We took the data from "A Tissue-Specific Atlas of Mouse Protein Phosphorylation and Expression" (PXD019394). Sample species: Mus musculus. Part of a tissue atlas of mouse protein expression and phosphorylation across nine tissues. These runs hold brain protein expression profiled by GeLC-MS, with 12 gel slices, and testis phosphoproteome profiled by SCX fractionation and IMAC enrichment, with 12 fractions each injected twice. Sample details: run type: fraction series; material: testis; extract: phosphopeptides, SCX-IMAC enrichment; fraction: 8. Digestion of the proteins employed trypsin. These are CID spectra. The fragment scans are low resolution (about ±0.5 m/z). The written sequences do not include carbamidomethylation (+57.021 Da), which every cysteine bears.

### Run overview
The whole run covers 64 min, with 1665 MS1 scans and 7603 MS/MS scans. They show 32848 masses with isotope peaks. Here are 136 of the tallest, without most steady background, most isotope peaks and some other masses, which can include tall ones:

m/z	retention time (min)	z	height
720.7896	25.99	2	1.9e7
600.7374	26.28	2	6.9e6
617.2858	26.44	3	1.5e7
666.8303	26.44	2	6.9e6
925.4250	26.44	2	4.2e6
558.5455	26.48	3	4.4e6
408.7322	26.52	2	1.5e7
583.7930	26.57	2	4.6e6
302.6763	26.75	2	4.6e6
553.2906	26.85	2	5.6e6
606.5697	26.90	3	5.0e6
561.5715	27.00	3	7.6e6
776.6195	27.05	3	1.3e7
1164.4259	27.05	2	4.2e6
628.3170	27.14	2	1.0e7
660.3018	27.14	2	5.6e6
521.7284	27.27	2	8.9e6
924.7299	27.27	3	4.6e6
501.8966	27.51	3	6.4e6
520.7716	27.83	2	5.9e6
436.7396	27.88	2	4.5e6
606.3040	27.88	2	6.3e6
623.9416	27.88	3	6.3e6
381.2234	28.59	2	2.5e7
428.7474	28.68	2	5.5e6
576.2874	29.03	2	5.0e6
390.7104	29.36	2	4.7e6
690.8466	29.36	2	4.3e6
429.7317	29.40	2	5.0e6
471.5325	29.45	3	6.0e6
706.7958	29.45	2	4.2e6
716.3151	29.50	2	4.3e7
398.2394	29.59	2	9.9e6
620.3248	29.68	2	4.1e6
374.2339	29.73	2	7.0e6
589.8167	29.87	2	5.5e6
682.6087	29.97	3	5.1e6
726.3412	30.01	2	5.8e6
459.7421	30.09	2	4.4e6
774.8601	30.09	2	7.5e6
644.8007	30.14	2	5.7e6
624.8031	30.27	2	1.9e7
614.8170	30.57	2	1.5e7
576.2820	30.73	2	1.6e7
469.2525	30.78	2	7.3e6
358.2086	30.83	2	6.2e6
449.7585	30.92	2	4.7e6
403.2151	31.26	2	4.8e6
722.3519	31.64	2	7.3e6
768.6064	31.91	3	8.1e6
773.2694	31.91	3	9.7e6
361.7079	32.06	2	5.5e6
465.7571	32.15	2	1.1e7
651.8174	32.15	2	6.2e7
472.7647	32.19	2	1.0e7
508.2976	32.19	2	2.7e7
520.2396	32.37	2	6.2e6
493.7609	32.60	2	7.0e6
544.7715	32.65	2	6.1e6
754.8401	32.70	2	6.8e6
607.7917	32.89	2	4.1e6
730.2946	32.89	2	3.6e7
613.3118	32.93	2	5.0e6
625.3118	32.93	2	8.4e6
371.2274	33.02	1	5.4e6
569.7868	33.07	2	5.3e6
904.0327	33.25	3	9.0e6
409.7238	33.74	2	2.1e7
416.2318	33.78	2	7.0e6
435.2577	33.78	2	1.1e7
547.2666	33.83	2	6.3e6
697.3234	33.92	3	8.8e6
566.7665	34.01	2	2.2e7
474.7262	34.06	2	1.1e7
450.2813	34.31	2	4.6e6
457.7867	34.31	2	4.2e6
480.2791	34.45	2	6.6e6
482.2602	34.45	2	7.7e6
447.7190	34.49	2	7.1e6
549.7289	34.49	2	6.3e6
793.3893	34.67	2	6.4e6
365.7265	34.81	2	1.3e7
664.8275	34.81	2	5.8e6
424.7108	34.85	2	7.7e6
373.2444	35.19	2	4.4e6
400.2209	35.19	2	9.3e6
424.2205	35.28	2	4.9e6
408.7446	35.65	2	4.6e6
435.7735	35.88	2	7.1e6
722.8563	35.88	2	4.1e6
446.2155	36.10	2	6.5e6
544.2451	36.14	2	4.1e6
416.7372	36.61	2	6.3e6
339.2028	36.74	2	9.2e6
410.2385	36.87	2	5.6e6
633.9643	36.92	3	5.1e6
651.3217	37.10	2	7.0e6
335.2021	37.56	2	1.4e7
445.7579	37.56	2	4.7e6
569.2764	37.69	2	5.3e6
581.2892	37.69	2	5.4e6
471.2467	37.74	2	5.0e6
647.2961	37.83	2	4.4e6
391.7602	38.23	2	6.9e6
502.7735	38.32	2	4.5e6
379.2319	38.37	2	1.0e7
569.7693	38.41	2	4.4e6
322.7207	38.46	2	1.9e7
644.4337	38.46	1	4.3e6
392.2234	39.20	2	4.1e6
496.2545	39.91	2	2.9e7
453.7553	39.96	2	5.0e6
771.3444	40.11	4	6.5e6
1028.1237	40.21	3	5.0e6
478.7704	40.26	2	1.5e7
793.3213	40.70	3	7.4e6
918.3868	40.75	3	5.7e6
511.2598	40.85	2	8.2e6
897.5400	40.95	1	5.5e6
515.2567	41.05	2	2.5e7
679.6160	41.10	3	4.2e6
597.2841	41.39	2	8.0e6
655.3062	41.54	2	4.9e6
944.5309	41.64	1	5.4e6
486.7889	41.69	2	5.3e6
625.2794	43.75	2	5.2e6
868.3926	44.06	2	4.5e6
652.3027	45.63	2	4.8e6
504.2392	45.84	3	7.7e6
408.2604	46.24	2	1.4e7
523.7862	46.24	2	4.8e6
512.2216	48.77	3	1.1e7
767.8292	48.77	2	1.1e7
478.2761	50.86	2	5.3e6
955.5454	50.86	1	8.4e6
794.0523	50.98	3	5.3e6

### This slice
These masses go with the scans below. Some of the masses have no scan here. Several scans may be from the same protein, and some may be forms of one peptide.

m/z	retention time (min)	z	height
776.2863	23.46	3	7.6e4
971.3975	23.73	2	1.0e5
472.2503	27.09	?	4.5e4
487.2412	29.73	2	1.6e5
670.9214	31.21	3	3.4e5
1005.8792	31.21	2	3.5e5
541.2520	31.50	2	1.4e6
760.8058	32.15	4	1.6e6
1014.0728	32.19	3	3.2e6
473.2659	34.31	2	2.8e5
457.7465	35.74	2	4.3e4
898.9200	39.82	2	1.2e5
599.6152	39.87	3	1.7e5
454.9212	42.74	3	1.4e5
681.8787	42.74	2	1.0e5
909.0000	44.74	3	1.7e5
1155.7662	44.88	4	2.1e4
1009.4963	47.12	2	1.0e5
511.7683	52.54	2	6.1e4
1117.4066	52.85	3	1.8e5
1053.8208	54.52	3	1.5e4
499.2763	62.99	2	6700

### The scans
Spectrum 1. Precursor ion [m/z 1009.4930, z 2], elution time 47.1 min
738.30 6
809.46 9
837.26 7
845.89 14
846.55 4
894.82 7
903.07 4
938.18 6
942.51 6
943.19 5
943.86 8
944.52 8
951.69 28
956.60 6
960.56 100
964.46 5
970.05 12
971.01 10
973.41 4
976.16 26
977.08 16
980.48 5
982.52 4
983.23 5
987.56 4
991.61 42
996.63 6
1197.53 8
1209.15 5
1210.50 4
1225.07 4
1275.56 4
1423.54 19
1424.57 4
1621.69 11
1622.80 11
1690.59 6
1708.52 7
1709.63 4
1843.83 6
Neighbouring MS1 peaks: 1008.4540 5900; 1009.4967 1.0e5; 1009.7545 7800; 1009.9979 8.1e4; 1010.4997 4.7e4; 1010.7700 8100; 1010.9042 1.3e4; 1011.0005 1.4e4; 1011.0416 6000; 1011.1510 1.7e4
Peptide: TKS(ph)PTPESSTIASYVTLR [likely] or TKSPT(ph)PESSTIASYVTLR [long shot]
From: Pleckstrin homology domain containing, family A member 5 (Plekha5, E9Q6H8)
Matched peaks under the best match: 738.30 y6, 809.46 y7, 845.89 y16-H3PO4++, 894.82 y16++, 960.56 prec-H3PO4++, 1197.53 y11, 1423.54 y13, 1424.57 y13 iso1, 1621.69 y15, 1622.80 y15 iso1, 1690.59 y16-H3PO4, 1843.83 b17

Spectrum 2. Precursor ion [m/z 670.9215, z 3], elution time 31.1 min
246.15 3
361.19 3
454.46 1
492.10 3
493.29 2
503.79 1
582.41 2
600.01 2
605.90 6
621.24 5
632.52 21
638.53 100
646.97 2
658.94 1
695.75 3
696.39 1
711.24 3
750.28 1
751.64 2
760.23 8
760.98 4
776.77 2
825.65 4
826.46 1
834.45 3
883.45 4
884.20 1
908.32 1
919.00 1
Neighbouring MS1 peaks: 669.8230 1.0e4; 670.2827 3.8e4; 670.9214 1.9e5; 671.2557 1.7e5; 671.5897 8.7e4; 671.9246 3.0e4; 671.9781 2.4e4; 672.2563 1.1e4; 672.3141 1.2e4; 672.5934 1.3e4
Peptide: RVIENT(ph)DGS(ph)EEEMDAR [very likely]
From: Myosin-11 (Myh11, O08638)
Matched peaks: 246.15 y2, 361.19 y3, 492.10 y4, 621.24 y5, 638.53 prec-H3PO4+++, 695.75 b11++, 711.24 b12-H3PO4++, 760.23 b12++, 776.77 b13-H3PO4++, 825.65 b13++, 834.45 b14-H3PO4++, 883.45 b14++, 908.32 b7

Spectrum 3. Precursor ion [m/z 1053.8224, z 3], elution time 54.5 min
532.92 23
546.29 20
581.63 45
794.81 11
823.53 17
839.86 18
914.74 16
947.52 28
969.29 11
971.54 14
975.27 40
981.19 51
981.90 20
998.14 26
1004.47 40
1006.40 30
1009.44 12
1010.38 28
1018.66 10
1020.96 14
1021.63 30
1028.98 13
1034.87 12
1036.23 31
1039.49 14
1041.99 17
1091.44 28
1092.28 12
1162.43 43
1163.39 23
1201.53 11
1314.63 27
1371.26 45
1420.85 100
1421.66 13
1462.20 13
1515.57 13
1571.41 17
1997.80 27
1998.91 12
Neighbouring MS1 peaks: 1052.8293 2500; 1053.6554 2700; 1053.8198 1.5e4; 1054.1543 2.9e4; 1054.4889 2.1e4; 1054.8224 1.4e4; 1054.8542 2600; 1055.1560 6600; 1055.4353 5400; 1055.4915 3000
Peptide: RPS(ph)HEGYLAAPSLEGPGPDGDGQMQLVTSL [toss-up] or RPSHEGY(ph)LAAPSLEGPGPDGDGQMQLVTSL [long shot]
From: Adhesion G protein-coupled receptor L1 (Adgrl1, Q80TR1)
Matched peaks under the best match: 532.92 b10-H3PO4++, 546.29 b9++, 794.81 b14++, 823.53 b15++, 914.74 b26+++ or b27-H3PO4+++, 947.52 b27+++, 981.19 b28+++, 1006.40 b19++, 1010.38 b29+++, 1021.63 prec-H3PO4+++, 1034.87 b20++, 1091.44 y10 or b9, 1162.43 b10, 1163.39 b10 iso1, 1201.53 b24-H3PO4++, 1314.63 b25++, 1371.26 b26++, 1420.85 b27++, 1462.20 b28-H2O++, 1571.41 y16 or b14-NH3, 1997.80 y20, 1998.91 y20 iso1

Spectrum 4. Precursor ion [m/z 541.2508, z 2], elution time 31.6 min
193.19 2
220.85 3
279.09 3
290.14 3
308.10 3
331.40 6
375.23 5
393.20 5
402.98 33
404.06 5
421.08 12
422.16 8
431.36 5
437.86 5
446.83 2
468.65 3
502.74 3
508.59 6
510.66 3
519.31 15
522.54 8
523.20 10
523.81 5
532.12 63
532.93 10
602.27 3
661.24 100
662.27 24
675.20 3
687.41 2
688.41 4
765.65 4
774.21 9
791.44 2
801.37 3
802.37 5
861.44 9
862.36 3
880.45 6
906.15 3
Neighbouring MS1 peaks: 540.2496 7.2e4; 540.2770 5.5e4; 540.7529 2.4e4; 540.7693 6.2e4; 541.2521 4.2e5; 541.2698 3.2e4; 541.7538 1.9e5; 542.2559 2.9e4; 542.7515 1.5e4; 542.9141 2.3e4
Peptide: no reliable match

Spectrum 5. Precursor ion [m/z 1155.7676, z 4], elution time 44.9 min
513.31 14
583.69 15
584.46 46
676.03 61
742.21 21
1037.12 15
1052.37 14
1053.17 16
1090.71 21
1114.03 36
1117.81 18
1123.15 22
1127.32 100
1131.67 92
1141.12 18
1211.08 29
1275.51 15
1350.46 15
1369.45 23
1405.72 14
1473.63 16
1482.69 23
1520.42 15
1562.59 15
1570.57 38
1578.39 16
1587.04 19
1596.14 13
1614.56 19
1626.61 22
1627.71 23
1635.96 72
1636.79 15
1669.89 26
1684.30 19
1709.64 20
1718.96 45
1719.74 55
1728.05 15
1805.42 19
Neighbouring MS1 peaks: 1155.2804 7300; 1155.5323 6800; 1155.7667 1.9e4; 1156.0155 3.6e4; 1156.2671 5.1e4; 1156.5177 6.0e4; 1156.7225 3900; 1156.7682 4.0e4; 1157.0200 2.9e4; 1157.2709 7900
Peptide: EMGGEQSVQMSREAAVLSEEESDQEVTIGDEPDSFVKSQSM(ox)K [long shot]
Matched peaks: 1369.45 b25++, 1520.42 b14, 1570.57 y14

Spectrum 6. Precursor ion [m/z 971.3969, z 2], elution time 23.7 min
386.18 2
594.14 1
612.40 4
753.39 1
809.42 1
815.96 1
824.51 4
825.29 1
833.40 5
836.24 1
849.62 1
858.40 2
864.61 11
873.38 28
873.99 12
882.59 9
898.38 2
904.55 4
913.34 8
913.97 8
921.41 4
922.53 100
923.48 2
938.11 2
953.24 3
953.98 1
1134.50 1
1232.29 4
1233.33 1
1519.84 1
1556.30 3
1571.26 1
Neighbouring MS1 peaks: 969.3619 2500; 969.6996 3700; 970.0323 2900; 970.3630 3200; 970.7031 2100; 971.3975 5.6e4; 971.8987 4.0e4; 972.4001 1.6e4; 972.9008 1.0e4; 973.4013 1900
Peptide: RVS(ph)SSRS(ph)VSGS(ph)PEPAAK [long shot] or RVS(ph)SS(ph)RSVSGS(ph)PEPAAK [long shot] or RVS(ph)S(ph)SRSVSGS(ph)PEPAAK [long shot] or RVSS(ph)SRS(ph)VSGS(ph)PEPAAK [long shot]
From: Serine/arginine repetitive matrix protein 1 (Srrm1, Q52KI8), if the peptide is right
Matched peaks under the best match: 386.18 y4, 612.40 y6, 898.38 b16++, 921.41 b8-H3PO4, 922.53 prec-H3PO4++, 1232.29 b11-H3PO4, 1233.33 b11-H3PO4 iso1

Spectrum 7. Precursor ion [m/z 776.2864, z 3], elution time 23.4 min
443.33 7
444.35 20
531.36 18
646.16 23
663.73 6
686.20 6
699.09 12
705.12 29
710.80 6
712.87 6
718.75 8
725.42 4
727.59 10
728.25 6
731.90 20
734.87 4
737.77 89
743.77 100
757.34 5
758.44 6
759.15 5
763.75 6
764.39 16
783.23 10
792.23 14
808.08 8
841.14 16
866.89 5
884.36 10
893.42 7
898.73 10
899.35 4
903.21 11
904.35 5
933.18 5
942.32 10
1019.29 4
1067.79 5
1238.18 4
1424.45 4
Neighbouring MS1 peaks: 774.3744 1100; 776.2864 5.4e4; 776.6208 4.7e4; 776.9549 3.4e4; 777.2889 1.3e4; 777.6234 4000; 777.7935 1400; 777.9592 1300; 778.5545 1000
Peptide: RQS(ph)SS(ph)SAGDSDGEQEDSPATR [long shot] or RQSS(ph)S(ph)SAGDSDGEQEDSPATR [long shot] or RQSSS(ph)S(ph)AGDSDGEQEDSPATR [long shot] or RQS(ph)SSS(ph)AGDSDGEQEDSPATR [long shot]
From: N-alpha-acetyltransferase 38, NatC auxiliary subunit (Naa38, Q9D2U5), if the peptide is right
Matched peaks under the best match: 444.35 y4, 531.36 y5, 646.16 y6 or y12++, 663.73 b13-H3PO4++, 712.87 b13++, 727.59 b14-H3PO4++, 743.77 prec-H3PO4+++, 757.34 y7-H2O, 792.23 b15-H3PO4++, 841.14 b15++, 893.42 b17-H3PO4++, 898.73 b16++, 903.21 y8 or b8-H2O, 942.32 b17++, 1019.29 b9-NH3, 1067.79 b20-H2O++, 1238.18 b11, 1424.45 b13

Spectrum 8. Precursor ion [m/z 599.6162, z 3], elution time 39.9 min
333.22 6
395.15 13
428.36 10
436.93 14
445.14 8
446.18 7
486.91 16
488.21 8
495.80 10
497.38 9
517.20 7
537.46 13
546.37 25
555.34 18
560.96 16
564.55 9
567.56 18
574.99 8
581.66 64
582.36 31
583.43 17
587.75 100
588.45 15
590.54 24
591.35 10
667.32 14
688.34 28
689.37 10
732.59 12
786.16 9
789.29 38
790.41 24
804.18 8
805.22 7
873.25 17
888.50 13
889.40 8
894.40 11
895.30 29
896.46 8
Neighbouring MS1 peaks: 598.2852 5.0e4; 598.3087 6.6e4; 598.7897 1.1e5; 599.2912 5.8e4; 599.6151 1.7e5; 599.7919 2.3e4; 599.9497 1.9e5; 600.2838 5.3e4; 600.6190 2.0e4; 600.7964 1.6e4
Peptide: ENARS(ph)PSSVTGNALWK [very likely] or ENARSPS(ph)SVTGNALWK [long shot]
From: Telomeric repeat-binding factor 2-interacting protein 1 (Terf2ip, Q91VL8)
Matched peaks under the best match: 333.22 y2, 445.14 y8++, 488.21 y9++, 495.80 b9-H2O++, 517.20 y4, 546.37 b10-H2O++, 555.34 b10++, 667.32 b13-H2O++, 688.34 y6, 689.37 y6 iso1, 789.29 y7, 790.41 y7 iso1, 804.18 b7-H2O, 888.50 y8, 889.40 y8 iso1

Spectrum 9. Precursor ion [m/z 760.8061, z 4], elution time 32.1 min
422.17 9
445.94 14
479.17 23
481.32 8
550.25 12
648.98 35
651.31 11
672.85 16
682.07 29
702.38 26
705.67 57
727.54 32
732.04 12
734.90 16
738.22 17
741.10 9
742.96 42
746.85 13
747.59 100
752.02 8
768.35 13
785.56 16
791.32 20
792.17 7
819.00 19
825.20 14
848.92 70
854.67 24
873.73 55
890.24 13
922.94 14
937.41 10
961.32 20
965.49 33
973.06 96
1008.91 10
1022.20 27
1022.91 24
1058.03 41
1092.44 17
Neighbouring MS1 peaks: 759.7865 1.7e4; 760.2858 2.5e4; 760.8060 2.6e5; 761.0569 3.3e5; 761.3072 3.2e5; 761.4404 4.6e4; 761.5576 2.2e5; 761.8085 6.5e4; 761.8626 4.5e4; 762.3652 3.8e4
Peptide: AGEKGES(ph)PACSDHES(ph)GNAVASTSTAGFQK [toss-up] or AGEKGES(ph)PACS(ph)DHESGNAVASTSTAGFQK [long shot] or AGEKGESPACS(ph)DHES(ph)GNAVASTSTAGFQK [long shot] or AGEKGES(ph)PACSDHESGNAVAS(ph)TSTAGFQK [long shot]
From: MCG1035416 (mCG_1035416, A0ABJ3HKR0)
Matched peaks under the best match: 422.17 y3, 479.17 y4, 550.25 y5, 648.98 b18+++, 651.31 y6, 682.07 b19+++, 705.67 b20+++, 734.90 b21+++, 738.22 y7 or b8-H3PO4, 873.73 b26+++, 890.24 b9-NH3 or b27-H3PO4+++, 937.41 b17++, 973.06 b18++, 1008.91 b20-H3PO4++, 1058.03 b20++, 1092.44 b21-H2O++

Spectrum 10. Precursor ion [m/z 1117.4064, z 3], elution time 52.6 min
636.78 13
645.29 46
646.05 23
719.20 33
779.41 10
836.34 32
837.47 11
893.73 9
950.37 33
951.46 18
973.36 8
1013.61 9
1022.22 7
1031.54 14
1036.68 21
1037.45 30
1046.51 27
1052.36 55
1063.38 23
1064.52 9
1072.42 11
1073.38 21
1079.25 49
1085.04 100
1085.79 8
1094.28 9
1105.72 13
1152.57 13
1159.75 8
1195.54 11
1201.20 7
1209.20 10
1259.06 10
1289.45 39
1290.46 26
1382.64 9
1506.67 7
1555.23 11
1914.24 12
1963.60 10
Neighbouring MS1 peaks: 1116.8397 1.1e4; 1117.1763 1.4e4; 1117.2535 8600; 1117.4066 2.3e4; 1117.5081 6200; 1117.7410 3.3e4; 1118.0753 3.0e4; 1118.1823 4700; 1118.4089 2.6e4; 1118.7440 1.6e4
Peptide: WTSDEEDKS(ph)S(ph)DDDDEFPELNGPFCAER [long shot] or WTS(ph)DEEDKS(ph)SDDDDEFPELNGPFCAER [long shot] or WTS(ph)DEEDKSS(ph)DDDDEFPELNGPFCAER [long shot] or WT(ph)SDEEDKS(ph)SDDDDEFPELNGPFCAER [long shot]
From: Leucine-rich repeat-containing protein 46 (Lrrc46, Q9DAP0), if the peptide is right
Matched peaks under the best match: 645.29 y11++, 719.20 y12++, 779.41 y6, 836.34 y7, 837.47 y7 iso1, 893.73 b14++, 950.37 y8, 951.46 y8 iso1, 973.36 b8-H2O, 1013.61 y17++, 1022.22 b16-H2O++, 1031.54 b16++, 1063.38 y9, 1064.52 y9 iso1, 1085.04 prec-H3PO4+++, 1195.54 y20-H3PO4++, 1201.20 b19++, 1209.20 b20-H3PO4++, 1289.45 y11, 1290.46 y11 iso1, 1555.23 b12, 1914.24 b15, 1963.60 b16-H3PO4

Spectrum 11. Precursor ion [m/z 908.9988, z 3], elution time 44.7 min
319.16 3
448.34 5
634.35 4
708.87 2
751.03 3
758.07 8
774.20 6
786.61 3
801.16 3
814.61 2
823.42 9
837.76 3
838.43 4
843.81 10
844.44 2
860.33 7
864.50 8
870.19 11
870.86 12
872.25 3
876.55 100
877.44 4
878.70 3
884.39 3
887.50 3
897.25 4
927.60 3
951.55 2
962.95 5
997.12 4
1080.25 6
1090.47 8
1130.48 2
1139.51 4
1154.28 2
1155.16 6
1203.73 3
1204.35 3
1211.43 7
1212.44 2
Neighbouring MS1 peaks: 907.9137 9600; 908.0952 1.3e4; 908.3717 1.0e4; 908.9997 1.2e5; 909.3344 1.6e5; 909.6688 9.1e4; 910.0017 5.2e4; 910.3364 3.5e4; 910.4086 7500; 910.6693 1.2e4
Peptide: IHDLEDDLEMSSDAS(ph)DAS(ph)GEEGSR [toss-up] or IHDLEDDLEMSS(ph)DASDAS(ph)GEEGSR [long shot] or IHDLEDDLEMS(ph)SDASDAS(ph)GEEGSR [long shot]
From: General transcription factor IIF subunit 1 (Gtf2f1, Q3THK3)
Matched peaks under the best match: 319.16 y3, 448.34 y4, 634.35 y6, 708.87 y14-H3PO4++, 751.03 b13++, 786.61 b14++, 801.16 y7, 823.42 y15++, 838.43 b7, 870.19 b15++, 872.25 y8, 876.55 prec-H3PO4+++, 927.60 b16++, 951.55 b8, 962.95 b17++, 1090.47 b20-H3PO4++, 1139.51 b20++, 1154.28 y10, 1155.16 b21-H3PO4++, 1211.43 b10, 1212.44 b10 iso1

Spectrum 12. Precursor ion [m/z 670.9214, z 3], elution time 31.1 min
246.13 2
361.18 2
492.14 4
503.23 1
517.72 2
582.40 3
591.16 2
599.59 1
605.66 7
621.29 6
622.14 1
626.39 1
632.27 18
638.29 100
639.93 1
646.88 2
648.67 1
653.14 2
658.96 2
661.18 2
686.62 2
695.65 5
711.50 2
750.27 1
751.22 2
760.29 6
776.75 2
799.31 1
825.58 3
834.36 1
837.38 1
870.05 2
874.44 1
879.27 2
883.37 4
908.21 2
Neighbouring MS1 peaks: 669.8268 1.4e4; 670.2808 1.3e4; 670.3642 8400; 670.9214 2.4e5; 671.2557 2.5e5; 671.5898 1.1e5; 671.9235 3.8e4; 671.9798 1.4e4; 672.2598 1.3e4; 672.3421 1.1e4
The same precursor as scan 2 and at about the same time. Shared peaks include that scan's b11++, b12++, b14++, y3, y4 and y5.
Peptide: RVIENT(ph)DGS(ph)EEEMDAR [near certain]
From: Myosin-11 (Myh11, O08638)
Matched peaks: 361.18 y3, 492.14 y4, 582.40 b10-H3PO4++, 621.29 y5, 622.14 y5 iso1, 638.29 prec-H3PO4+++, 646.88 b11-H3PO4++, 695.65 b11++, 711.50 b12-H3PO4++, 760.29 b12++, 883.37 b14++

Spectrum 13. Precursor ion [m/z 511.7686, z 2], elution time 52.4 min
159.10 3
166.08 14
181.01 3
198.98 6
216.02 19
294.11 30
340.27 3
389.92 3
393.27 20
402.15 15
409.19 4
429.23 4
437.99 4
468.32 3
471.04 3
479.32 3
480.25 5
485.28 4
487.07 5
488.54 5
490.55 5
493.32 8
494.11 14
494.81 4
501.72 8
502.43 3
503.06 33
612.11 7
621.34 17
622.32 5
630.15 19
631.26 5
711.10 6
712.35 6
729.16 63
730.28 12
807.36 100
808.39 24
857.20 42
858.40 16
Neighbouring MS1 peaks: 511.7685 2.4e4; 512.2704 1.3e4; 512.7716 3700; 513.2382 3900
Peptide: SQWLDVKF [near certain]
From: Glutathione S-transferase Mu 5 (Gstm5, P48774)
Matched peaks: 159.10 W immonium, 166.08 y1, 198.98 b2-NH3, 216.02 b2, 294.11 y2, 393.27 y3, 402.15 b3, 468.32 y7++, 503.06 prec-H2O++, 612.11 b5-H2O, 621.34 y5, 622.32 y5 iso1, 630.15 b5, 631.26 b5 iso1, 729.16 b6, 730.28 b6 iso1, 807.36 y6, 808.39 y6 iso1, 857.20 b7, 858.40 b7 iso1

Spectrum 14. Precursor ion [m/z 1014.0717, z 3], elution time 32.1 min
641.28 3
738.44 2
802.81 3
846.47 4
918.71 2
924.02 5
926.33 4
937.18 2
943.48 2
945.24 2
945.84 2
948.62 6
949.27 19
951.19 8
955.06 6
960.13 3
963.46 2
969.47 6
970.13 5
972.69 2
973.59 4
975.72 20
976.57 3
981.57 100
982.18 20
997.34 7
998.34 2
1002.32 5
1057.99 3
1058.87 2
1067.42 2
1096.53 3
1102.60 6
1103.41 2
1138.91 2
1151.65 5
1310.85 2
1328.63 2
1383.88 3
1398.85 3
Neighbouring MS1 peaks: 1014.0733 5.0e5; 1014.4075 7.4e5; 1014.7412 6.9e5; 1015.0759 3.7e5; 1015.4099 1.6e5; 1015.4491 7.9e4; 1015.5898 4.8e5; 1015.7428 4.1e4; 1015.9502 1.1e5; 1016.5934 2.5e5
Peptide: AGEKGES(ph)PACS(ph)DHESGNAVASTSTAGFQK [likely] or AGEKGES(ph)PACSDHES(ph)GNAVASTSTAGFQK [long shot]
From: MCG1035416 (mCG_1035416, A0ABJ3HKR0)
Matched peaks under the best match: 802.81 b15-H3PO4++, 846.47 y17++, 924.02 b18-H3PO4++, 926.33 y9, 937.18 b17++, 969.47 b10-H3PO4, 973.59 b19-H3PO4++, 981.57 prec-H3PO4+++, 997.34 y10, 998.34 y10 iso1, 1057.99 b20++, 1096.53 y11, 1398.85 b28-H3PO4++

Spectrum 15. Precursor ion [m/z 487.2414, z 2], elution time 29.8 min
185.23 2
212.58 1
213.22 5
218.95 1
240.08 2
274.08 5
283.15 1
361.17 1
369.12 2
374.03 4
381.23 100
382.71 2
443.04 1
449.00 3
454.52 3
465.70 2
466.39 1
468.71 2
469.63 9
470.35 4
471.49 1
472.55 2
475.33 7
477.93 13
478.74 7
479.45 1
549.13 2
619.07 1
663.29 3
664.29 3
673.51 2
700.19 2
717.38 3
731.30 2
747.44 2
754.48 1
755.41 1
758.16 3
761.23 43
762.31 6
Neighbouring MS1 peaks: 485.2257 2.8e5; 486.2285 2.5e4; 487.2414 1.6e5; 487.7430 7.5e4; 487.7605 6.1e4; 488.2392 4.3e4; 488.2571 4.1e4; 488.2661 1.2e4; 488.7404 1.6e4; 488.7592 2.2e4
Peptide: no reliable match

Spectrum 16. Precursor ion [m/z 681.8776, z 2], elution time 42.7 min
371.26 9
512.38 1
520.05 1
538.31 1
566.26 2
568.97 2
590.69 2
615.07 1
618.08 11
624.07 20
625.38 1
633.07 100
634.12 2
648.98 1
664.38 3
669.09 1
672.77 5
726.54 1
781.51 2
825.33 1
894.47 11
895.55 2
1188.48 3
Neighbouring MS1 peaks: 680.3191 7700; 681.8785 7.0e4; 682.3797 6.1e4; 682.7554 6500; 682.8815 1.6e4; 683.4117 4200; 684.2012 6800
Peptide: LLLLERSS(ph)PVR [near certain]
From: RNA-binding protein 15 (Rbm15, Q0VBL3)
Matched peaks: 371.26 y3, 538.31 y4, 568.97 y9++, 633.07 prec-H3PO4++, 672.77 prec-H2O++, 894.47 b8-H3PO4, 895.55 b8-H3PO4 iso1, 1188.48 b10

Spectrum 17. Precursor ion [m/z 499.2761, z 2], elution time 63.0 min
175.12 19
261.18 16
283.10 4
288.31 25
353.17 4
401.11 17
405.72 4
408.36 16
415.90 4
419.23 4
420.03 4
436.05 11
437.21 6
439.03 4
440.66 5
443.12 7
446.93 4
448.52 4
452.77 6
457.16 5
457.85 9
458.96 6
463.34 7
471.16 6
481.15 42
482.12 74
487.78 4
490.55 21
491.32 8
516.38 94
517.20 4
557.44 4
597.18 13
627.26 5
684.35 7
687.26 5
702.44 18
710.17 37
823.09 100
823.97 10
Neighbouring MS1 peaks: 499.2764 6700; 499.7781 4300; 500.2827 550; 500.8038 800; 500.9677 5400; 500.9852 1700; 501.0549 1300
Peptide: (pyro)-QALWDLIR [near certain]
From: RIKEN cDNA 1700010I14 gene (1700010I14Rik, A0A3B2W887)
Matched peaks: 175.12 y1, 288.31 y2, 401.11 y3, 408.36 y6++, 482.12 b4, 516.38 y4, 517.20 y4 iso1, 597.18 b5, 684.35 y5-H2O, 702.44 y5, 710.17 b6, 823.09 b7, 823.97 b7 iso1

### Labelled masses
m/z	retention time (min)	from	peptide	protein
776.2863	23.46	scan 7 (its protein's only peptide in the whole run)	RQS(ph)SS(ph)SAGDSDGEQEDSPATR (only a guess)	Naa38, if the peptide is right (rests on one peptide)
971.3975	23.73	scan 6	RVS(ph)SSRS(ph)VSGS(ph)PEPAAK (only a guess)	Srrm1, if the peptide is right
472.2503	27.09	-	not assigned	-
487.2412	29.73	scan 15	not assigned	-
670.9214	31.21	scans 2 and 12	RVIENT(ph)DGS(ph)EEEMDAR	Myh11
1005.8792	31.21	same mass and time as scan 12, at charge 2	RVIENT(ph)DGS(ph)EEEMDAR	Myh11
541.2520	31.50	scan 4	not assigned	-
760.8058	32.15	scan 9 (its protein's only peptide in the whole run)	AGEKGES(ph)PACSDHES(ph)GNAVASTSTAGFQK (site uncertain)	MCG1035416 (A0ABJ3HKR0) (rests on one peptide)
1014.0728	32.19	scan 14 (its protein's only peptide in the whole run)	AGEKGES(ph)PACS(ph)DHESGNAVASTSTAGFQK (site uncertain)	MCG1035416 (A0ABJ3HKR0) (rests on one peptide)
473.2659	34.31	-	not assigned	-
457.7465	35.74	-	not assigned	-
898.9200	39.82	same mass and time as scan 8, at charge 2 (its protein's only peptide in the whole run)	ENARS(ph)PSSVTGNALWK (site uncertain)	Terf2ip (rests on one peptide)
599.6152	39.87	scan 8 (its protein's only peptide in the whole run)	ENARS(ph)PSSVTGNALWK (site uncertain)	Terf2ip (rests on one peptide)
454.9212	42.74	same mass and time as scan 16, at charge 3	LLLLERSS(ph)PVR	Rbm15
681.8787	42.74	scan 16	LLLLERSS(ph)PVR	Rbm15
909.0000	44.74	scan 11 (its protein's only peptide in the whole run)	IHDLEDDLEMSSDAS(ph)DAS(ph)GEEGSR (site uncertain)	Gtf2f1 (rests on one peptide)
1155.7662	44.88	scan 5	EMGGEQSVQMSREAAVLSEEESDQEVTIGDEPDSFVKSQSM(ox)K (only a guess)	-
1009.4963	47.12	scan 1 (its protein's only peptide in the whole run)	TKS(ph)PTPESSTIASYVTLR (site uncertain)	Plekha5 (rests on one peptide)
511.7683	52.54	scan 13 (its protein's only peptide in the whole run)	SQWLDVKF	Gstm5 (rests on one peptide)
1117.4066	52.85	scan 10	WTSDEEDKS(ph)S(ph)DDDDEFPELNGPFCAER (only a guess)	Lrrc46, if the peptide is right
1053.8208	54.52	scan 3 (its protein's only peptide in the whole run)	RPS(ph)HEGYLAAPSLEGPGPDGDGQMQLVTSL (site uncertain)	Adgrl1 (rests on one peptide)
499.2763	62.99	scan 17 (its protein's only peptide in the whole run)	(pyro)-QALWDLIR	RIKEN cDNA 1700010I14 gene (A0A3B2W887) (rests on one peptide)